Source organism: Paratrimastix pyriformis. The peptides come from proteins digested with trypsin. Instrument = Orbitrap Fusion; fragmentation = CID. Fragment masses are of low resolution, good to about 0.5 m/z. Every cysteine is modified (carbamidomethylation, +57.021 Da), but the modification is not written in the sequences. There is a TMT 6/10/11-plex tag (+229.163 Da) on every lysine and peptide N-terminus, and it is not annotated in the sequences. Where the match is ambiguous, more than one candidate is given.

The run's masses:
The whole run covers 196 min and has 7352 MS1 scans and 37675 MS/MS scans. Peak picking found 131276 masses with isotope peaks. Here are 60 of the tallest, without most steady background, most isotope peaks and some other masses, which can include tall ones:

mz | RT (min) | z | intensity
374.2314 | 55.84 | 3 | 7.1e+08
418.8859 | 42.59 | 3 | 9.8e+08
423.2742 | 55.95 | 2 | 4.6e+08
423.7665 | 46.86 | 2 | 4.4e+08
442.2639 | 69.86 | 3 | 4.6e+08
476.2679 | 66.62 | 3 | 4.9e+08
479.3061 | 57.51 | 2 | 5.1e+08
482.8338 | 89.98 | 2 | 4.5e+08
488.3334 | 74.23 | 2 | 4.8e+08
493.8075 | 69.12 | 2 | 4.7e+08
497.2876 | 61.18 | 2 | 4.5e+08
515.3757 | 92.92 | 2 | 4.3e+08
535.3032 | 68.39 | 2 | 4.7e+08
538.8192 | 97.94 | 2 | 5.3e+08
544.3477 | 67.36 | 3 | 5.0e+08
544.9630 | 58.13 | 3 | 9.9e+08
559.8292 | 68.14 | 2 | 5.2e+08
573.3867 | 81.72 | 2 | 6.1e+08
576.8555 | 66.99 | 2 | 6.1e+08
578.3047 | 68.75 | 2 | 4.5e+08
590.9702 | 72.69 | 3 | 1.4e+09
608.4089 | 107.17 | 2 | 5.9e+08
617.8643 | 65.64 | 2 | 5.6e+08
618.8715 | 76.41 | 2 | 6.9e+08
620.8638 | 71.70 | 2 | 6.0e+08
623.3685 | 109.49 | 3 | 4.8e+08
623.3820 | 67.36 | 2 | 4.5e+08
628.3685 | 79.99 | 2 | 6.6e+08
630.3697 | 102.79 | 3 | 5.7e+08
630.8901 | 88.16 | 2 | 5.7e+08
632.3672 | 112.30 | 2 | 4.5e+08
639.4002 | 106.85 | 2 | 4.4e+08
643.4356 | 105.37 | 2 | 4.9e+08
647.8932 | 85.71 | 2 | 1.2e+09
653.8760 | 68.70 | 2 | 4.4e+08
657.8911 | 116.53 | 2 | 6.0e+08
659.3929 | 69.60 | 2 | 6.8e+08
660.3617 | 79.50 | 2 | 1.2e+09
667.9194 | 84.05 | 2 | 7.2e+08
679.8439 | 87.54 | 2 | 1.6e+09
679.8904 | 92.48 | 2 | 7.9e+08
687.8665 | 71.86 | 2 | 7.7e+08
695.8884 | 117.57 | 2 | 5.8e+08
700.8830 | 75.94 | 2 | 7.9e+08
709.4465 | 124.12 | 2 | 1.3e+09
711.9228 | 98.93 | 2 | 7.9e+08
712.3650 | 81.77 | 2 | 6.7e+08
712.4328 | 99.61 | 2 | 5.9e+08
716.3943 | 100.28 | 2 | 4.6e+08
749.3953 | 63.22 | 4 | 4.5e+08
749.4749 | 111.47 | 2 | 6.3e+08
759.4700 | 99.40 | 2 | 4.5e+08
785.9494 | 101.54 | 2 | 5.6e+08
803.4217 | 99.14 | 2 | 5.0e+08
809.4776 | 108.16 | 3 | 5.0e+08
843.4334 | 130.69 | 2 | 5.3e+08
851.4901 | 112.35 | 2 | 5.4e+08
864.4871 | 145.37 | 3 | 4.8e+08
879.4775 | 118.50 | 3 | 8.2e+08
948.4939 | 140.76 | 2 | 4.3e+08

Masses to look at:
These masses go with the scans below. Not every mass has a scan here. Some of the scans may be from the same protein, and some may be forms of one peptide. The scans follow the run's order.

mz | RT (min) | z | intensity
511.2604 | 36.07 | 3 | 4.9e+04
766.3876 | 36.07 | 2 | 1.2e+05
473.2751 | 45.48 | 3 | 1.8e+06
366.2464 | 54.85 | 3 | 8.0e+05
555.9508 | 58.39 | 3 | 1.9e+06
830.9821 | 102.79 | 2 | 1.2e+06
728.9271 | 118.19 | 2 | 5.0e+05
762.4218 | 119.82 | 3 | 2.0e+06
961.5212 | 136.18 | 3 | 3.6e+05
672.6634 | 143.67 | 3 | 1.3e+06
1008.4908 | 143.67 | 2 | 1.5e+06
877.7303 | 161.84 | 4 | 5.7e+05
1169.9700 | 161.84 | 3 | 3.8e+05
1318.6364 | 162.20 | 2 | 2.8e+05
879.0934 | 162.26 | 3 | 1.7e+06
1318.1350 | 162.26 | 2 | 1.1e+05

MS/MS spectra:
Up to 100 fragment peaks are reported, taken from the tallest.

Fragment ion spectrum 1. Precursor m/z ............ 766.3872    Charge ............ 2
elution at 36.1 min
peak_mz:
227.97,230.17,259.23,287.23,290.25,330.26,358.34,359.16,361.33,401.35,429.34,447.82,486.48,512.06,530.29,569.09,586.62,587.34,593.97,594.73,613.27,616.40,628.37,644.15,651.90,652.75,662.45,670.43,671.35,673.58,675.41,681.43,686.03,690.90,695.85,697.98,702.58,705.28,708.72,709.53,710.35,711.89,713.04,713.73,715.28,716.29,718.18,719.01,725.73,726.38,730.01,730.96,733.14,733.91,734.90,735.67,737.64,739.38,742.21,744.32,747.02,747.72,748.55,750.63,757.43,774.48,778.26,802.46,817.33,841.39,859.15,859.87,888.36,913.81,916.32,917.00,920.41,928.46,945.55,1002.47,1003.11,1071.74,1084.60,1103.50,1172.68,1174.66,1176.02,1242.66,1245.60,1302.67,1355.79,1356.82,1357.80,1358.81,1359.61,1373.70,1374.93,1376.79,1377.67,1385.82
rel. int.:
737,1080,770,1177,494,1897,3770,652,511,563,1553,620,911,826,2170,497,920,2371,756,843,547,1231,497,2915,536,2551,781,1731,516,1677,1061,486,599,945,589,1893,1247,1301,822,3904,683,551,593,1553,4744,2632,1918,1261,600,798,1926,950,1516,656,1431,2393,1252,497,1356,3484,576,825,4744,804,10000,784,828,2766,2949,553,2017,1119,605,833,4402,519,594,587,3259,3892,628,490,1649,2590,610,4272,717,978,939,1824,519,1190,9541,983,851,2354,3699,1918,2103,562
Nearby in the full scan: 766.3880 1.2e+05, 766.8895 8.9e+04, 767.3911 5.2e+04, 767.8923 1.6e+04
Assigned peaks:
p-H2O++: 757.43
b15: 1357.80
b7: 715.28
b10: 916.32
y14: 1174.66
y12: 1002.47
b2: 358.34
y11: 945.55
y9: 817.33
b6: 644.15
b8: 802.46
b7 isotope: 716.29
y13: 1103.50
b5: 587.34
b4: 530.29
a2: 330.26
b12: 1084.60
b3: 429.34
y6 or a6: 616.40
b1: 287.23
b15 isotope: 1358.81
b14: 1242.66
y15: 1245.60
a8: 774.48
a1: 259.23
b2 isotope: 359.16
y11-NH3: 928.46
a3: 401.35
b9-H2O: 841.39
y3: 361.33
y2: 290.25
Call: GAATGGASGGPASADR - 99%

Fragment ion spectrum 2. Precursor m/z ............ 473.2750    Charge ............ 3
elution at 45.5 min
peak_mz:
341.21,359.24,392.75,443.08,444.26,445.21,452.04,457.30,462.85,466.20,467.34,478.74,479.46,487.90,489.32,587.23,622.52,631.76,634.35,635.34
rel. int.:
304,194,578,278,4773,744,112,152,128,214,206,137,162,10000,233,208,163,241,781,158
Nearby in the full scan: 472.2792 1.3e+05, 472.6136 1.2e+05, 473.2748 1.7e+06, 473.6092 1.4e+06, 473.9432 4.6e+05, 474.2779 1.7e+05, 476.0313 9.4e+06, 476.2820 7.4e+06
Assigned peaks:
y9++: 487.90
b2: 444.26
y6: 634.35
b2 isotope: 445.21
b5++: 392.75
y4: 466.20
y6 isotope: 635.34
Call: VDPSRPAPPPR - 90%

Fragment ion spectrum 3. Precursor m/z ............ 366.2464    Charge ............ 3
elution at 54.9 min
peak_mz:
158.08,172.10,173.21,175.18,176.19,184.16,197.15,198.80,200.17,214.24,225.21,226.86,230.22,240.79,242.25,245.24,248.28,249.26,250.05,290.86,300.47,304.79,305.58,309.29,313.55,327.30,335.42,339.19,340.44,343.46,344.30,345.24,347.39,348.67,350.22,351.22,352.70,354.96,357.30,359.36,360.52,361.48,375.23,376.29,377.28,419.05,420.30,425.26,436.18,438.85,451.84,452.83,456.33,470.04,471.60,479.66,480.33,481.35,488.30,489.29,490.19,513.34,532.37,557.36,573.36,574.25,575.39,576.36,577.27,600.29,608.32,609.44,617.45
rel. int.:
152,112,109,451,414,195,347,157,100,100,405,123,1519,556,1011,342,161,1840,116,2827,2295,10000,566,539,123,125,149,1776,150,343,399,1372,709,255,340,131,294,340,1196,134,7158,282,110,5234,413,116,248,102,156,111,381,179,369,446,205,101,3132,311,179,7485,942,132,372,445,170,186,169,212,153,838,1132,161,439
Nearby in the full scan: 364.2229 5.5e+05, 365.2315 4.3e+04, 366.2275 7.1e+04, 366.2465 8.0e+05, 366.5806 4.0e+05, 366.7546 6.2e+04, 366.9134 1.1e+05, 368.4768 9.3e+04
Assigned peaks: nothing assigned
Call: no reliable match

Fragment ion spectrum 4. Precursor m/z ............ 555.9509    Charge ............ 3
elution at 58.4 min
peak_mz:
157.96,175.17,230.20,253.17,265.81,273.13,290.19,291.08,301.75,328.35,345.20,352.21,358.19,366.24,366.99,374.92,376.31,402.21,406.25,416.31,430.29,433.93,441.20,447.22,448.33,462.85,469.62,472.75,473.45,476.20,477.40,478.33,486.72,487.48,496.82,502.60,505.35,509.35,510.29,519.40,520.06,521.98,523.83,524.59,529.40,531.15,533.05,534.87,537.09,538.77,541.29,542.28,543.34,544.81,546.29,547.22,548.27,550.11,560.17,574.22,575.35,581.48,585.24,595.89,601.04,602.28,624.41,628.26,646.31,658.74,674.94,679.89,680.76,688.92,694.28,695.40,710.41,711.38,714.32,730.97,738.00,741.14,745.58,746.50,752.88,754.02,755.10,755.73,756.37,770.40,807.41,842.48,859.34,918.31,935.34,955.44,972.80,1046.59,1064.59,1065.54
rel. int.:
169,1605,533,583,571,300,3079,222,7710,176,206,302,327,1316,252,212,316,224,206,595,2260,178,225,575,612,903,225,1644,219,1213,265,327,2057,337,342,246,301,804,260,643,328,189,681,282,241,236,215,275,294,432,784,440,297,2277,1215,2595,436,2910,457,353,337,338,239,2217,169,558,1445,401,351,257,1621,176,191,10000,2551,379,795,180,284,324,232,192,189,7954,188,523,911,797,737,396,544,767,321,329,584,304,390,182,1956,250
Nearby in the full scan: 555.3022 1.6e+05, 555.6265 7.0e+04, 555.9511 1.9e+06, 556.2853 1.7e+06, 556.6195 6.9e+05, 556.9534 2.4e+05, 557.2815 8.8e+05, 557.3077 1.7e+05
Assigned peaks:
b10++: 688.92
b11++: 746.50
b3++: 301.75
y2: 290.19
p-H2O+++: 550.11
y5: 547.22
y6: 694.28
b5++: 430.29
b8++: 595.89
b6++: 486.72
y9: 1064.59
y1: 175.17
b9++: 624.41
b4++: 366.24
y4: 476.20
b5-NH3: 842.48
b3: 602.28
y7: 807.41
y5 isotope: 548.27
y6 isotope: 695.40
y2-NH3: 273.13
y9 isotope: 1065.54
y3-NH3: 402.21
Call: RTDEQLFAGEDR - 99%

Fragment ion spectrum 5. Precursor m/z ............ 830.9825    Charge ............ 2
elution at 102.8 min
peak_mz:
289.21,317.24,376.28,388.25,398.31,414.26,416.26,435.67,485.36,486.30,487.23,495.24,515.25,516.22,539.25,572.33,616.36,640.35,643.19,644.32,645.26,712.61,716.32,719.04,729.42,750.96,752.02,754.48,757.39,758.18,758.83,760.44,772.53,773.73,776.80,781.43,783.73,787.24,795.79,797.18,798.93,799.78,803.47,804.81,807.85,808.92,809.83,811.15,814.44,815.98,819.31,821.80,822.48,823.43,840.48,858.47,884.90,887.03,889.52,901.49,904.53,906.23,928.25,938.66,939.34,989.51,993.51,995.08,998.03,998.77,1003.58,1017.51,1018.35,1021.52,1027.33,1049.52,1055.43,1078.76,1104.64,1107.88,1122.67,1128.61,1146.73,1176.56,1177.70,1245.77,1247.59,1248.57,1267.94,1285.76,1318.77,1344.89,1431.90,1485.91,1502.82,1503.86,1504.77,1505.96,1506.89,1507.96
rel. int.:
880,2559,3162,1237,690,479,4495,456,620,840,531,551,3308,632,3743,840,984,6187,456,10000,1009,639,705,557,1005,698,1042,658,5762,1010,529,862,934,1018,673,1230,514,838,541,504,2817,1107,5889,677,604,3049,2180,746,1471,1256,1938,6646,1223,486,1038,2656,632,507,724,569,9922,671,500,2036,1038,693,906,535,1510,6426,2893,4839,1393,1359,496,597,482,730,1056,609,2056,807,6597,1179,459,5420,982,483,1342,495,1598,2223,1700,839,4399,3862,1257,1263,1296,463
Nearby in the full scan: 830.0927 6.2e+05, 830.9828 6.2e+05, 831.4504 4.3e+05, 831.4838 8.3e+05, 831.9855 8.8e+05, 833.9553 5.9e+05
Assigned peaks:
b4: 644.32
y5: 904.53
p-H2O++: 821.80
y7: 1146.73
y3: 640.35
y4: 803.47
b5: 757.39
y8: 1245.77
y6: 1017.51
b2: 416.26
y2: 539.25
b3: 515.25
y1: 376.28
b7-H2O: 1003.58
b6: 858.47
b1: 317.24
y9: 1344.89
b8: 1122.67
y6 isotope: 1018.35
b7: 1021.52
a2: 388.25
b8-H2O: 1104.64
b6-H2O: 840.48
b4 isotope: 645.26
a4: 616.36
a1: 289.21
y7-H2O: 1128.61
b2-H2O: 398.31
b3 isotope: 516.22
b9: 1285.76
Call: SVVEITYTYK - 99%

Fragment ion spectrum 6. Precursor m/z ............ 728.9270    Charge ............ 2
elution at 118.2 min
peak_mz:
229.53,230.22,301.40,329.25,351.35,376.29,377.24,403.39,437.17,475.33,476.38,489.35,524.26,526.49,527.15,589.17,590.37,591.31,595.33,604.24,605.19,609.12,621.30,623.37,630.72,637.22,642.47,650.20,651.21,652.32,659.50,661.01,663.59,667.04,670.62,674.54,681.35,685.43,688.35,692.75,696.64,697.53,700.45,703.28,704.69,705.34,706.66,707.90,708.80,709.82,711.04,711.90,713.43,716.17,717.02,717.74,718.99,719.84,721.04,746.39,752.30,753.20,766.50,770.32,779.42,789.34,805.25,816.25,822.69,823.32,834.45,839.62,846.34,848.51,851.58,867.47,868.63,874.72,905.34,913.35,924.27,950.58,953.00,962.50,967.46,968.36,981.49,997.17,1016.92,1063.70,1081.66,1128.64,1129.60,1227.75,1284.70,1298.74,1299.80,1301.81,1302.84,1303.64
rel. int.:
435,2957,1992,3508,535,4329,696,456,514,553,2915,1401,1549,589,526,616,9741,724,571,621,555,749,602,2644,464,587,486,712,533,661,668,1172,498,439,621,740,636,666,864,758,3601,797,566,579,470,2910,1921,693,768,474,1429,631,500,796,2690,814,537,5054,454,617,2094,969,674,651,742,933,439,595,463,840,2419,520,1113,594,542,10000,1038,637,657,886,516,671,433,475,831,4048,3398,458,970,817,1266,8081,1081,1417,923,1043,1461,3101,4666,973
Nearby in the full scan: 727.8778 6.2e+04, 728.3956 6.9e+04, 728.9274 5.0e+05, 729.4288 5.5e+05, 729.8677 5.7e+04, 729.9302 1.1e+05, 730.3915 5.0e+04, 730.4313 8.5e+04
Assigned peaks:
b5: 867.47
y3: 590.37
y7: 1128.64
p-H2O++: 719.84
y1: 376.29
b6: 968.36
b1: 329.25
y6: 981.49
b2: 476.38
y4: 705.34
b3: 623.37
y5: 834.45
b4: 752.30
y2: 489.35
b7: 1081.66
y7 isotope: 1129.60
b5 isotope: 868.63
b4 isotope: 753.20
y4-NH3: 688.35
y3 isotope: 591.31
y1 isotope: 377.24
a3: 595.33
Call: VFFEDTLK - 99%

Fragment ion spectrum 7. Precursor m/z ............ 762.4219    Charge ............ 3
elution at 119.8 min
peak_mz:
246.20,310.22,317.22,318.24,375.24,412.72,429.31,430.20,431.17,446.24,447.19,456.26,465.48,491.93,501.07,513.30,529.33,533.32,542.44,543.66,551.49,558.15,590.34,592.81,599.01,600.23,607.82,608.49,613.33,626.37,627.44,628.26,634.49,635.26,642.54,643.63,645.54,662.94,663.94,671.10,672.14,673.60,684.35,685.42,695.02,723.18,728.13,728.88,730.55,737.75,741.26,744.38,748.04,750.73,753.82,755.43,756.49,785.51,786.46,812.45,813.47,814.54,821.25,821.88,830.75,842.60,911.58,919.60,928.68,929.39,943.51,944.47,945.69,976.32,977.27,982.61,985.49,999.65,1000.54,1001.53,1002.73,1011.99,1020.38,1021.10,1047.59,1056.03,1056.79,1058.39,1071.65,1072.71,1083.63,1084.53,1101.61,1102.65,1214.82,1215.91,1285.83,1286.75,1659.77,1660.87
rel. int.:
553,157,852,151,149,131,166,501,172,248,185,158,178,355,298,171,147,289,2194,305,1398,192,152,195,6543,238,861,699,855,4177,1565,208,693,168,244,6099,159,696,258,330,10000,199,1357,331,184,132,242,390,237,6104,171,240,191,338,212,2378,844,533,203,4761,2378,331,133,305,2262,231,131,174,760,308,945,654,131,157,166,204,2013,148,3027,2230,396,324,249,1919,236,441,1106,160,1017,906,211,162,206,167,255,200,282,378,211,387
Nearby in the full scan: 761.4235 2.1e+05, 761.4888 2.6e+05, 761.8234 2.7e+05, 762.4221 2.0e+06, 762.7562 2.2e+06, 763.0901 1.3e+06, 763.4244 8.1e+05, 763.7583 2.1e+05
Assigned peaks:
b13++: 672.14
b11-H2O++: 599.01
b14++: 737.75
y13++ or b12++: 643.63
y8: 812.45
y6: 626.37
y10 or b9: 1000.54
y7: 755.43
y8 isotope: 813.47
b16++: 830.75
b3: 542.44
b19++: 985.49
y6 isotope: 627.44
b10++: 551.49
b5: 684.35
y11: 1071.65
y9: 943.51
b11++: 607.82
b4: 613.33
y3: 317.22
y7 isotope: 756.49
b18++: 928.68
b13-H2O++: 662.94
y9 isotope: 944.47
y2: 246.20
b6: 785.51
y4: 430.20
b21++: 1056.03
b5 isotope: 685.42
b11: 1214.82
b7: 842.60
b16: 1659.77
b10-H2O: 1083.63
b10: 1101.61
b6 isotope: 786.46
b11 isotope: 1215.91
y4 isotope: 431.17
b10 isotope: 1102.65
b10-H2O isotope: 1084.53
Call: AQLAATGSATLAGMGEPVLAAR - 99%

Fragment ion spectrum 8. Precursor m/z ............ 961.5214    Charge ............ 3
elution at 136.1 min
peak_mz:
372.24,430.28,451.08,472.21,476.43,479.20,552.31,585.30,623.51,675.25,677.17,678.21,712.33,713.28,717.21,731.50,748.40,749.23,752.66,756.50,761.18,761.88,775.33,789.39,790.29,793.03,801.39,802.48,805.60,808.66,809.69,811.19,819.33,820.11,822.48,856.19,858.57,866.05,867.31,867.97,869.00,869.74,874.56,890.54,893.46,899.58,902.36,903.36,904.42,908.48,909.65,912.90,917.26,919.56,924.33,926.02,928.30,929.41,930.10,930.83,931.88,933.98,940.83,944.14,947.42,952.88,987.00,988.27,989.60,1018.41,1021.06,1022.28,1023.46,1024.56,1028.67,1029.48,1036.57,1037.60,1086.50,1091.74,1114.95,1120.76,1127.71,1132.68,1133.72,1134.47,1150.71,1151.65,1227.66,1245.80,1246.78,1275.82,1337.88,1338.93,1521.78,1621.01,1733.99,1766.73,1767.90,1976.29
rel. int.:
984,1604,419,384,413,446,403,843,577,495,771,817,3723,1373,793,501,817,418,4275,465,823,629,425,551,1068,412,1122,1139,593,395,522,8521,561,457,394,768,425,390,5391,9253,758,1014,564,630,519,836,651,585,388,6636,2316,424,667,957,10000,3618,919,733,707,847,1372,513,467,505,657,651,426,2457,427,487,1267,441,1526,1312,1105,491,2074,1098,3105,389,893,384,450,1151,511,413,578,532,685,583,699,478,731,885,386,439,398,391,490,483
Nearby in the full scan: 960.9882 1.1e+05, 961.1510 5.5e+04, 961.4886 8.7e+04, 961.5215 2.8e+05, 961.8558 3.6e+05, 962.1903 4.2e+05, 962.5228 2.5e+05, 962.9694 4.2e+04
Assigned peaks:
b18++: 924.33
b17++: 867.97
b16++ or y9: 811.19
y10: 908.48
b15-H2O++: 752.66
y8: 712.33
b21++: 1086.50
b19++: 988.27
y10 isotope: 909.65
y11: 1036.57
y5: 430.28
b9: 1023.46
y8 isotope: 713.28
y12-NH3: 1132.68
y11 isotope: 1037.60
b2: 372.24
b22++: 1114.95
b15++: 761.18
y10-H2O: 890.54
y12-NH3 isotope: 1133.72
b25++: 1275.82
b16: 1621.01
b17: 1733.99
b15: 1521.78
b10: 1120.76
Call: AAPPSSDPAPSAATAVILQPVGPQPATAA - 90%

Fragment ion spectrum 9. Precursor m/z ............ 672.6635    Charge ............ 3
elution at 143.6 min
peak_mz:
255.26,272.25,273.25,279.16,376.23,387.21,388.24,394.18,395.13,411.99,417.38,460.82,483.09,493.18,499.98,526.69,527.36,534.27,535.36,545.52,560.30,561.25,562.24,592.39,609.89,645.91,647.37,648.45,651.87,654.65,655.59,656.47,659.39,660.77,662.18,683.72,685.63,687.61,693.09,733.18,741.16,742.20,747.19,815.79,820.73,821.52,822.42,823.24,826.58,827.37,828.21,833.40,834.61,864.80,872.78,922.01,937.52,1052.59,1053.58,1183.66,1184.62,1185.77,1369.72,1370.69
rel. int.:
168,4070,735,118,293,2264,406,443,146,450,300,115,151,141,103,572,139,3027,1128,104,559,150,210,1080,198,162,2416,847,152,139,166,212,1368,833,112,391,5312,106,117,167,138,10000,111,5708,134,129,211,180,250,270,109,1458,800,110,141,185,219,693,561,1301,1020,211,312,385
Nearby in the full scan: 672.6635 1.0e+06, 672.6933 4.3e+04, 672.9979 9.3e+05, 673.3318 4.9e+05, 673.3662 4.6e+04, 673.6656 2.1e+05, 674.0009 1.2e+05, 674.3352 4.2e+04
Assigned peaks:
b11++: 742.20
b12++: 815.79
b10++: 685.63
y2: 272.25
y4: 534.27
y5: 647.37
y3: 387.21
y6: 833.40
b5: 659.39
b9: 1183.66
y4 isotope: 535.36
b9++: 592.39
b9 isotope: 1184.62
y5 isotope: 648.45
b8: 1052.59
b8++: 526.69
b8 isotope: 1053.58
b4: 560.30
y3 isotope: 388.24
b10: 1369.72
y6++: 417.38
b7: 937.52
b6: 822.42
b4 isotope: 561.25
Call: GSSVVYDDMWIFDPR - 99%

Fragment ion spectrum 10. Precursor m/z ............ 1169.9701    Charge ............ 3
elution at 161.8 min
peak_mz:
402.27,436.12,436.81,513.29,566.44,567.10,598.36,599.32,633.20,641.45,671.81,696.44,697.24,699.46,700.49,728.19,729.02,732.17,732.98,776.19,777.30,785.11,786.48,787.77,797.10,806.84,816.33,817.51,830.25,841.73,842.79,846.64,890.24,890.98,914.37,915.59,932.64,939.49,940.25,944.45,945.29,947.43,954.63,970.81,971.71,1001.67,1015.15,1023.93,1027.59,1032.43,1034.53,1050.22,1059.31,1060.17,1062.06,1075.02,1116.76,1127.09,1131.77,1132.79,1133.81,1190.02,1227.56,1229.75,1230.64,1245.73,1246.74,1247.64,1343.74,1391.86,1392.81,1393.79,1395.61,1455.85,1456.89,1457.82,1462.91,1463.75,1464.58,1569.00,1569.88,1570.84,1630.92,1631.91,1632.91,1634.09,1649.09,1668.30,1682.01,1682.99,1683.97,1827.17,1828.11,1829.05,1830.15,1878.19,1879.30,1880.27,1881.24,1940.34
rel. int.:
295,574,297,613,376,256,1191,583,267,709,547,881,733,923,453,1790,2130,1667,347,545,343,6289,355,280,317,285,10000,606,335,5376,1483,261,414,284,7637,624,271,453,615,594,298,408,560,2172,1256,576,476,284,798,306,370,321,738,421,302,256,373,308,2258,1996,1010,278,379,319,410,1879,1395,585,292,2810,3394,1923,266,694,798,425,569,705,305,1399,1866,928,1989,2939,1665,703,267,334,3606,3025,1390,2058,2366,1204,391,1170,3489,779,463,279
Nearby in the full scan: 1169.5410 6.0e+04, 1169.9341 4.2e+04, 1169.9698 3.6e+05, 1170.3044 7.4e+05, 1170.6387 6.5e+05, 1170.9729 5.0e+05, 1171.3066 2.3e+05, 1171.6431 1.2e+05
Assigned peaks:
y15++: 816.33
y17++: 914.37
b13++: 785.11
b14++: 841.73
b14: 1682.01
b14 isotope: 1682.99
y12: 1391.86
y17 isotope: 1828.11
y10: 1131.77
y18++: 970.81
y17: 1827.17
y10 isotope: 1132.79
y15: 1630.92
b10: 1245.73
y13++: 732.17
b13: 1569.00
b10 isotope: 1246.74
y5: 598.36
b16: 1878.19
y6: 699.46
y12++: 696.44
b19++: 1059.31
b4: 641.45
b12: 1455.85
y5 isotope: 599.32
b8: 1001.67
y13: 1462.91
y6 isotope: 700.49
b15++: 890.24
y10++: 566.44
b9: 1116.76
b19-H2O++: 1050.22
y3: 402.27
y7: 846.64
Call: IAVQSSEGDEPLLLPVPAAPYPSTFTPVQVR - 99%

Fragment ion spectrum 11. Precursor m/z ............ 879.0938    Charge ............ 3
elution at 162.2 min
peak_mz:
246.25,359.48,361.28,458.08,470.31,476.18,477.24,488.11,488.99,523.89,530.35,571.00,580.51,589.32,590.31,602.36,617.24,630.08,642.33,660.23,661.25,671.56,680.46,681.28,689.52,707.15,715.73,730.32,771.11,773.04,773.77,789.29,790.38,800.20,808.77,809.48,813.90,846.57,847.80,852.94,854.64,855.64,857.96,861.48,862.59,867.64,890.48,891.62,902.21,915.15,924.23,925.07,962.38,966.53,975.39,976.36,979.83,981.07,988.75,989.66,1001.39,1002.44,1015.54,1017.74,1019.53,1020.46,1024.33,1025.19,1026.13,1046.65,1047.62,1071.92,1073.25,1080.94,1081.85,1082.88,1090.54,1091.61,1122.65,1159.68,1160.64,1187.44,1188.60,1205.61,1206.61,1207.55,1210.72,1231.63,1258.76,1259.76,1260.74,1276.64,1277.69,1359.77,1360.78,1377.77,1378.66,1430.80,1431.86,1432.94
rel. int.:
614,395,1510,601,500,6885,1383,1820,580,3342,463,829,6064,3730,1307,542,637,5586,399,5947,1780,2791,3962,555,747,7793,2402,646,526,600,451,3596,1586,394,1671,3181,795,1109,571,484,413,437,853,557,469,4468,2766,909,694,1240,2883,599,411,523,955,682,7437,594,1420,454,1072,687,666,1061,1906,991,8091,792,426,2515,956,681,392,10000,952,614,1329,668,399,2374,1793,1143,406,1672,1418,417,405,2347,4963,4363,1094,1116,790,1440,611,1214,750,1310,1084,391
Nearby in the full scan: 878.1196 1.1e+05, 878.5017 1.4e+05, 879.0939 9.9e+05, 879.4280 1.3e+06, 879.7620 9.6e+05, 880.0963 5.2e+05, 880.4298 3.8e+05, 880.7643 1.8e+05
Assigned peaks:
b19++: 1080.94
b18++: 1024.33
b12-H2O++: 707.15
b17-H2O++: 979.83
y4: 476.18
b9++: 580.51
y6: 660.23
b10++ or y12-H2O++: 630.08
b10: 1258.76
b10 isotope: 1259.76
b11++: 680.46
y5: 589.32
y7: 789.29
b8++: 523.89
b16++: 924.23
b11-H2O++: 671.56
y8: 890.48
b8: 1046.65
b9: 1159.68
y9: 1019.53
b9 isotope: 1160.64
y6 isotope: 661.25
y11: 1205.61
b14++: 808.77
y7 isotope: 790.38
y3: 361.28
b11: 1359.77
b17++: 988.75
y11 isotope: 1206.61
y4 isotope: 477.24
y10: 1090.54
b12: 1430.80
y5 isotope: 590.31
b16-H2O++: 915.15
y13: 1377.77
y12: 1276.64
b6: 846.57
b12 isotope: 1431.86
y19++: 1017.74
y9 isotope: 1020.46
b8 isotope: 1047.62
b7: 975.39
y8 isotope: 891.62
y12 isotope: 1277.69
y13 isotope: 1378.66
y13++: 689.52
b7 isotope: 976.36
y10 isotope: 1091.61
y2: 246.25
b11 isotope: 1360.78
b4: 602.36
y6-H2O: 642.33
Call: AGEDLMEALVTADAETEALDDAR - 99%

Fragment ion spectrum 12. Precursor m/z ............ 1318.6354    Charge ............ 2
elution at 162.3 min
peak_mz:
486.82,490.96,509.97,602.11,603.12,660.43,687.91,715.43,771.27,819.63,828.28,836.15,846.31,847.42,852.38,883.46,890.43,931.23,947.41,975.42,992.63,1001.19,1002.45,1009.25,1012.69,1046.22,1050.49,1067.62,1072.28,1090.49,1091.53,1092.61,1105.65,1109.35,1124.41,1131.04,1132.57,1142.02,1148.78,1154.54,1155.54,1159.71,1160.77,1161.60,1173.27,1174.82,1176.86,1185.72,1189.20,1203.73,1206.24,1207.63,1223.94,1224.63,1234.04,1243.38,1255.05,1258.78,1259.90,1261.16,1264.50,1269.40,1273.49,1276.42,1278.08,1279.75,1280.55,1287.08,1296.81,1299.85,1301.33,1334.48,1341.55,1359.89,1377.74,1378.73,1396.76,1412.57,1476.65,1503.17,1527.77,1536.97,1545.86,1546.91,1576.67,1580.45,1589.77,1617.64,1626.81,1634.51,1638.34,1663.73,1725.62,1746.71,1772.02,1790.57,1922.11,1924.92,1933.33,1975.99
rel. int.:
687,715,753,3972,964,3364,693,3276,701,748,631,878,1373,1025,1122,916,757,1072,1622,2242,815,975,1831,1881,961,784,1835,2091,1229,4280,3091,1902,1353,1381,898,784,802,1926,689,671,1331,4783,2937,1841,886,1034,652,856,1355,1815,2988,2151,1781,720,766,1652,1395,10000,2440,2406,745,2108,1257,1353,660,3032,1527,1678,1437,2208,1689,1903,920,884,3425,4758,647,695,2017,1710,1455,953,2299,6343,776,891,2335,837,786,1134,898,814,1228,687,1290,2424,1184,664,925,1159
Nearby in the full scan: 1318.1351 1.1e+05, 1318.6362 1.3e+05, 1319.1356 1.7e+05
Assigned peaks:
b10: 1258.78
b9: 1159.71
y10: 1090.49
b4: 602.11
y13: 1377.74
y6: 660.43
b5: 715.43
y10 isotope: 1091.53
b9 isotope: 1160.77
b10 isotope: 1259.90
y15: 1589.77
b13: 1545.86
b7: 975.42
y14: 1476.65
y9-NH3: 1002.45
a7: 947.41
b13-H2O: 1527.77
b6: 846.31
y12: 1276.42
b17: 1975.99
b4 isotope: 603.12
b11: 1359.89
y8: 890.43
y7-H2O: 771.27
b6-H2O: 828.28
Call: AGEDLMEALVTADAETEALDDAR picked at isotope +1 - 99%

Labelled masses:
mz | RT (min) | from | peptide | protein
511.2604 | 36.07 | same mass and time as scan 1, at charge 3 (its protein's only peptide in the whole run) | GAATGGASGGPASADR | Uncharacterized protein (A0ABQ8UUF1) (rests on one peptide)
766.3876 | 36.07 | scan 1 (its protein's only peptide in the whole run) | GAATGGASGGPASADR | Uncharacterized protein (A0ABQ8UUF1) (rests on one peptide)
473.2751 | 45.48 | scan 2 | VDPSRPAPPPR | Serine/threonine-protein phosphatase PP1 isozyme 9 (A0ABQ8UUX6)
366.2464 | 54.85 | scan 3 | unlabelled | -
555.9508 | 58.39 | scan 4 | RTDEQLFAGEDR | U3 small nucleolar RNA-associated protein 12 (A0ABQ8UIC0)
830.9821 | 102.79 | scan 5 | SVVEITYTYK | DUF4139 domain-containing protein (A0ABQ8UQN0)
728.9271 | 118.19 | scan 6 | VFFEDTLK | U3 small nucleolar RNA-associated protein 12 (A0ABQ8UIC0)
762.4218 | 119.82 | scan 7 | AQLAATGSATLAGMGEPVLAAR | U3 small nucleolar RNA-associated protein 12 (A0ABQ8UIC0)
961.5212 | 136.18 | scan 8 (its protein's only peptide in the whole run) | AAPPSSDPAPSAATAVILQPVGPQPATAA | Multidrug resistance-associated protein (A0ABQ8UKB0) (rests on one peptide)
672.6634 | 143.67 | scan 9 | GSSVVYDDMWIFDPR | Serine/threonine-protein phosphatase PP1 isozyme 9 (A0ABQ8UUX6)
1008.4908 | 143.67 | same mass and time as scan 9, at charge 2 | GSSVVYDDMWIFDPR | Serine/threonine-protein phosphatase PP1 isozyme 9 (A0ABQ8UUX6)
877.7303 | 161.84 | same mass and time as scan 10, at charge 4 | IAVQSSEGDEPLLLPVPAAPYPSTFTPVQVR | DUF4139 domain-containing protein (A0ABQ8UQN0)
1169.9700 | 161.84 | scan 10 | IAVQSSEGDEPLLLPVPAAPYPSTFTPVQVR | DUF4139 domain-containing protein (A0ABQ8UQN0)
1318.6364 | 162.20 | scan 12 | AGEDLMEALVTADAETEALDDAR picked at isotope +1 | U3 small nucleolar RNA-associated protein 12 (A0ABQ8UIC0)
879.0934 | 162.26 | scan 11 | AGEDLMEALVTADAETEALDDAR | U3 small nucleolar RNA-associated protein 12 (A0ABQ8UIC0)
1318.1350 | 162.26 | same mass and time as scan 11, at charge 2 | AGEDLMEALVTADAETEALDDAR | U3 small nucleolar RNA-associated protein 12 (A0ABQ8UIC0)

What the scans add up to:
- Scans 2 and 9: 2 peptides of Serine/threonine-protein phosphatase PP1 isozyme 9 (PAPYR_125, A0ABQ8UUX6). These scans cover residues 207-217 and 237-251 of its 875 residues.
- Scans 4, 6, 7, 11 and 12: 4 peptides of U3 small nucleolar RNA-associated protein 12 (PAPYR_6107, A0ABQ8UIC0). These scans cover residues 561-582, 877-884, 1006-1017 and 1049-1071 of its 1274 residues.
- Scans 5 and 10: 2 peptides of DUF4139 domain-containing protein (PAPYR_3063, A0ABQ8UQN0). These scans cover residues 96-126 and 609-618 of its 623 residues.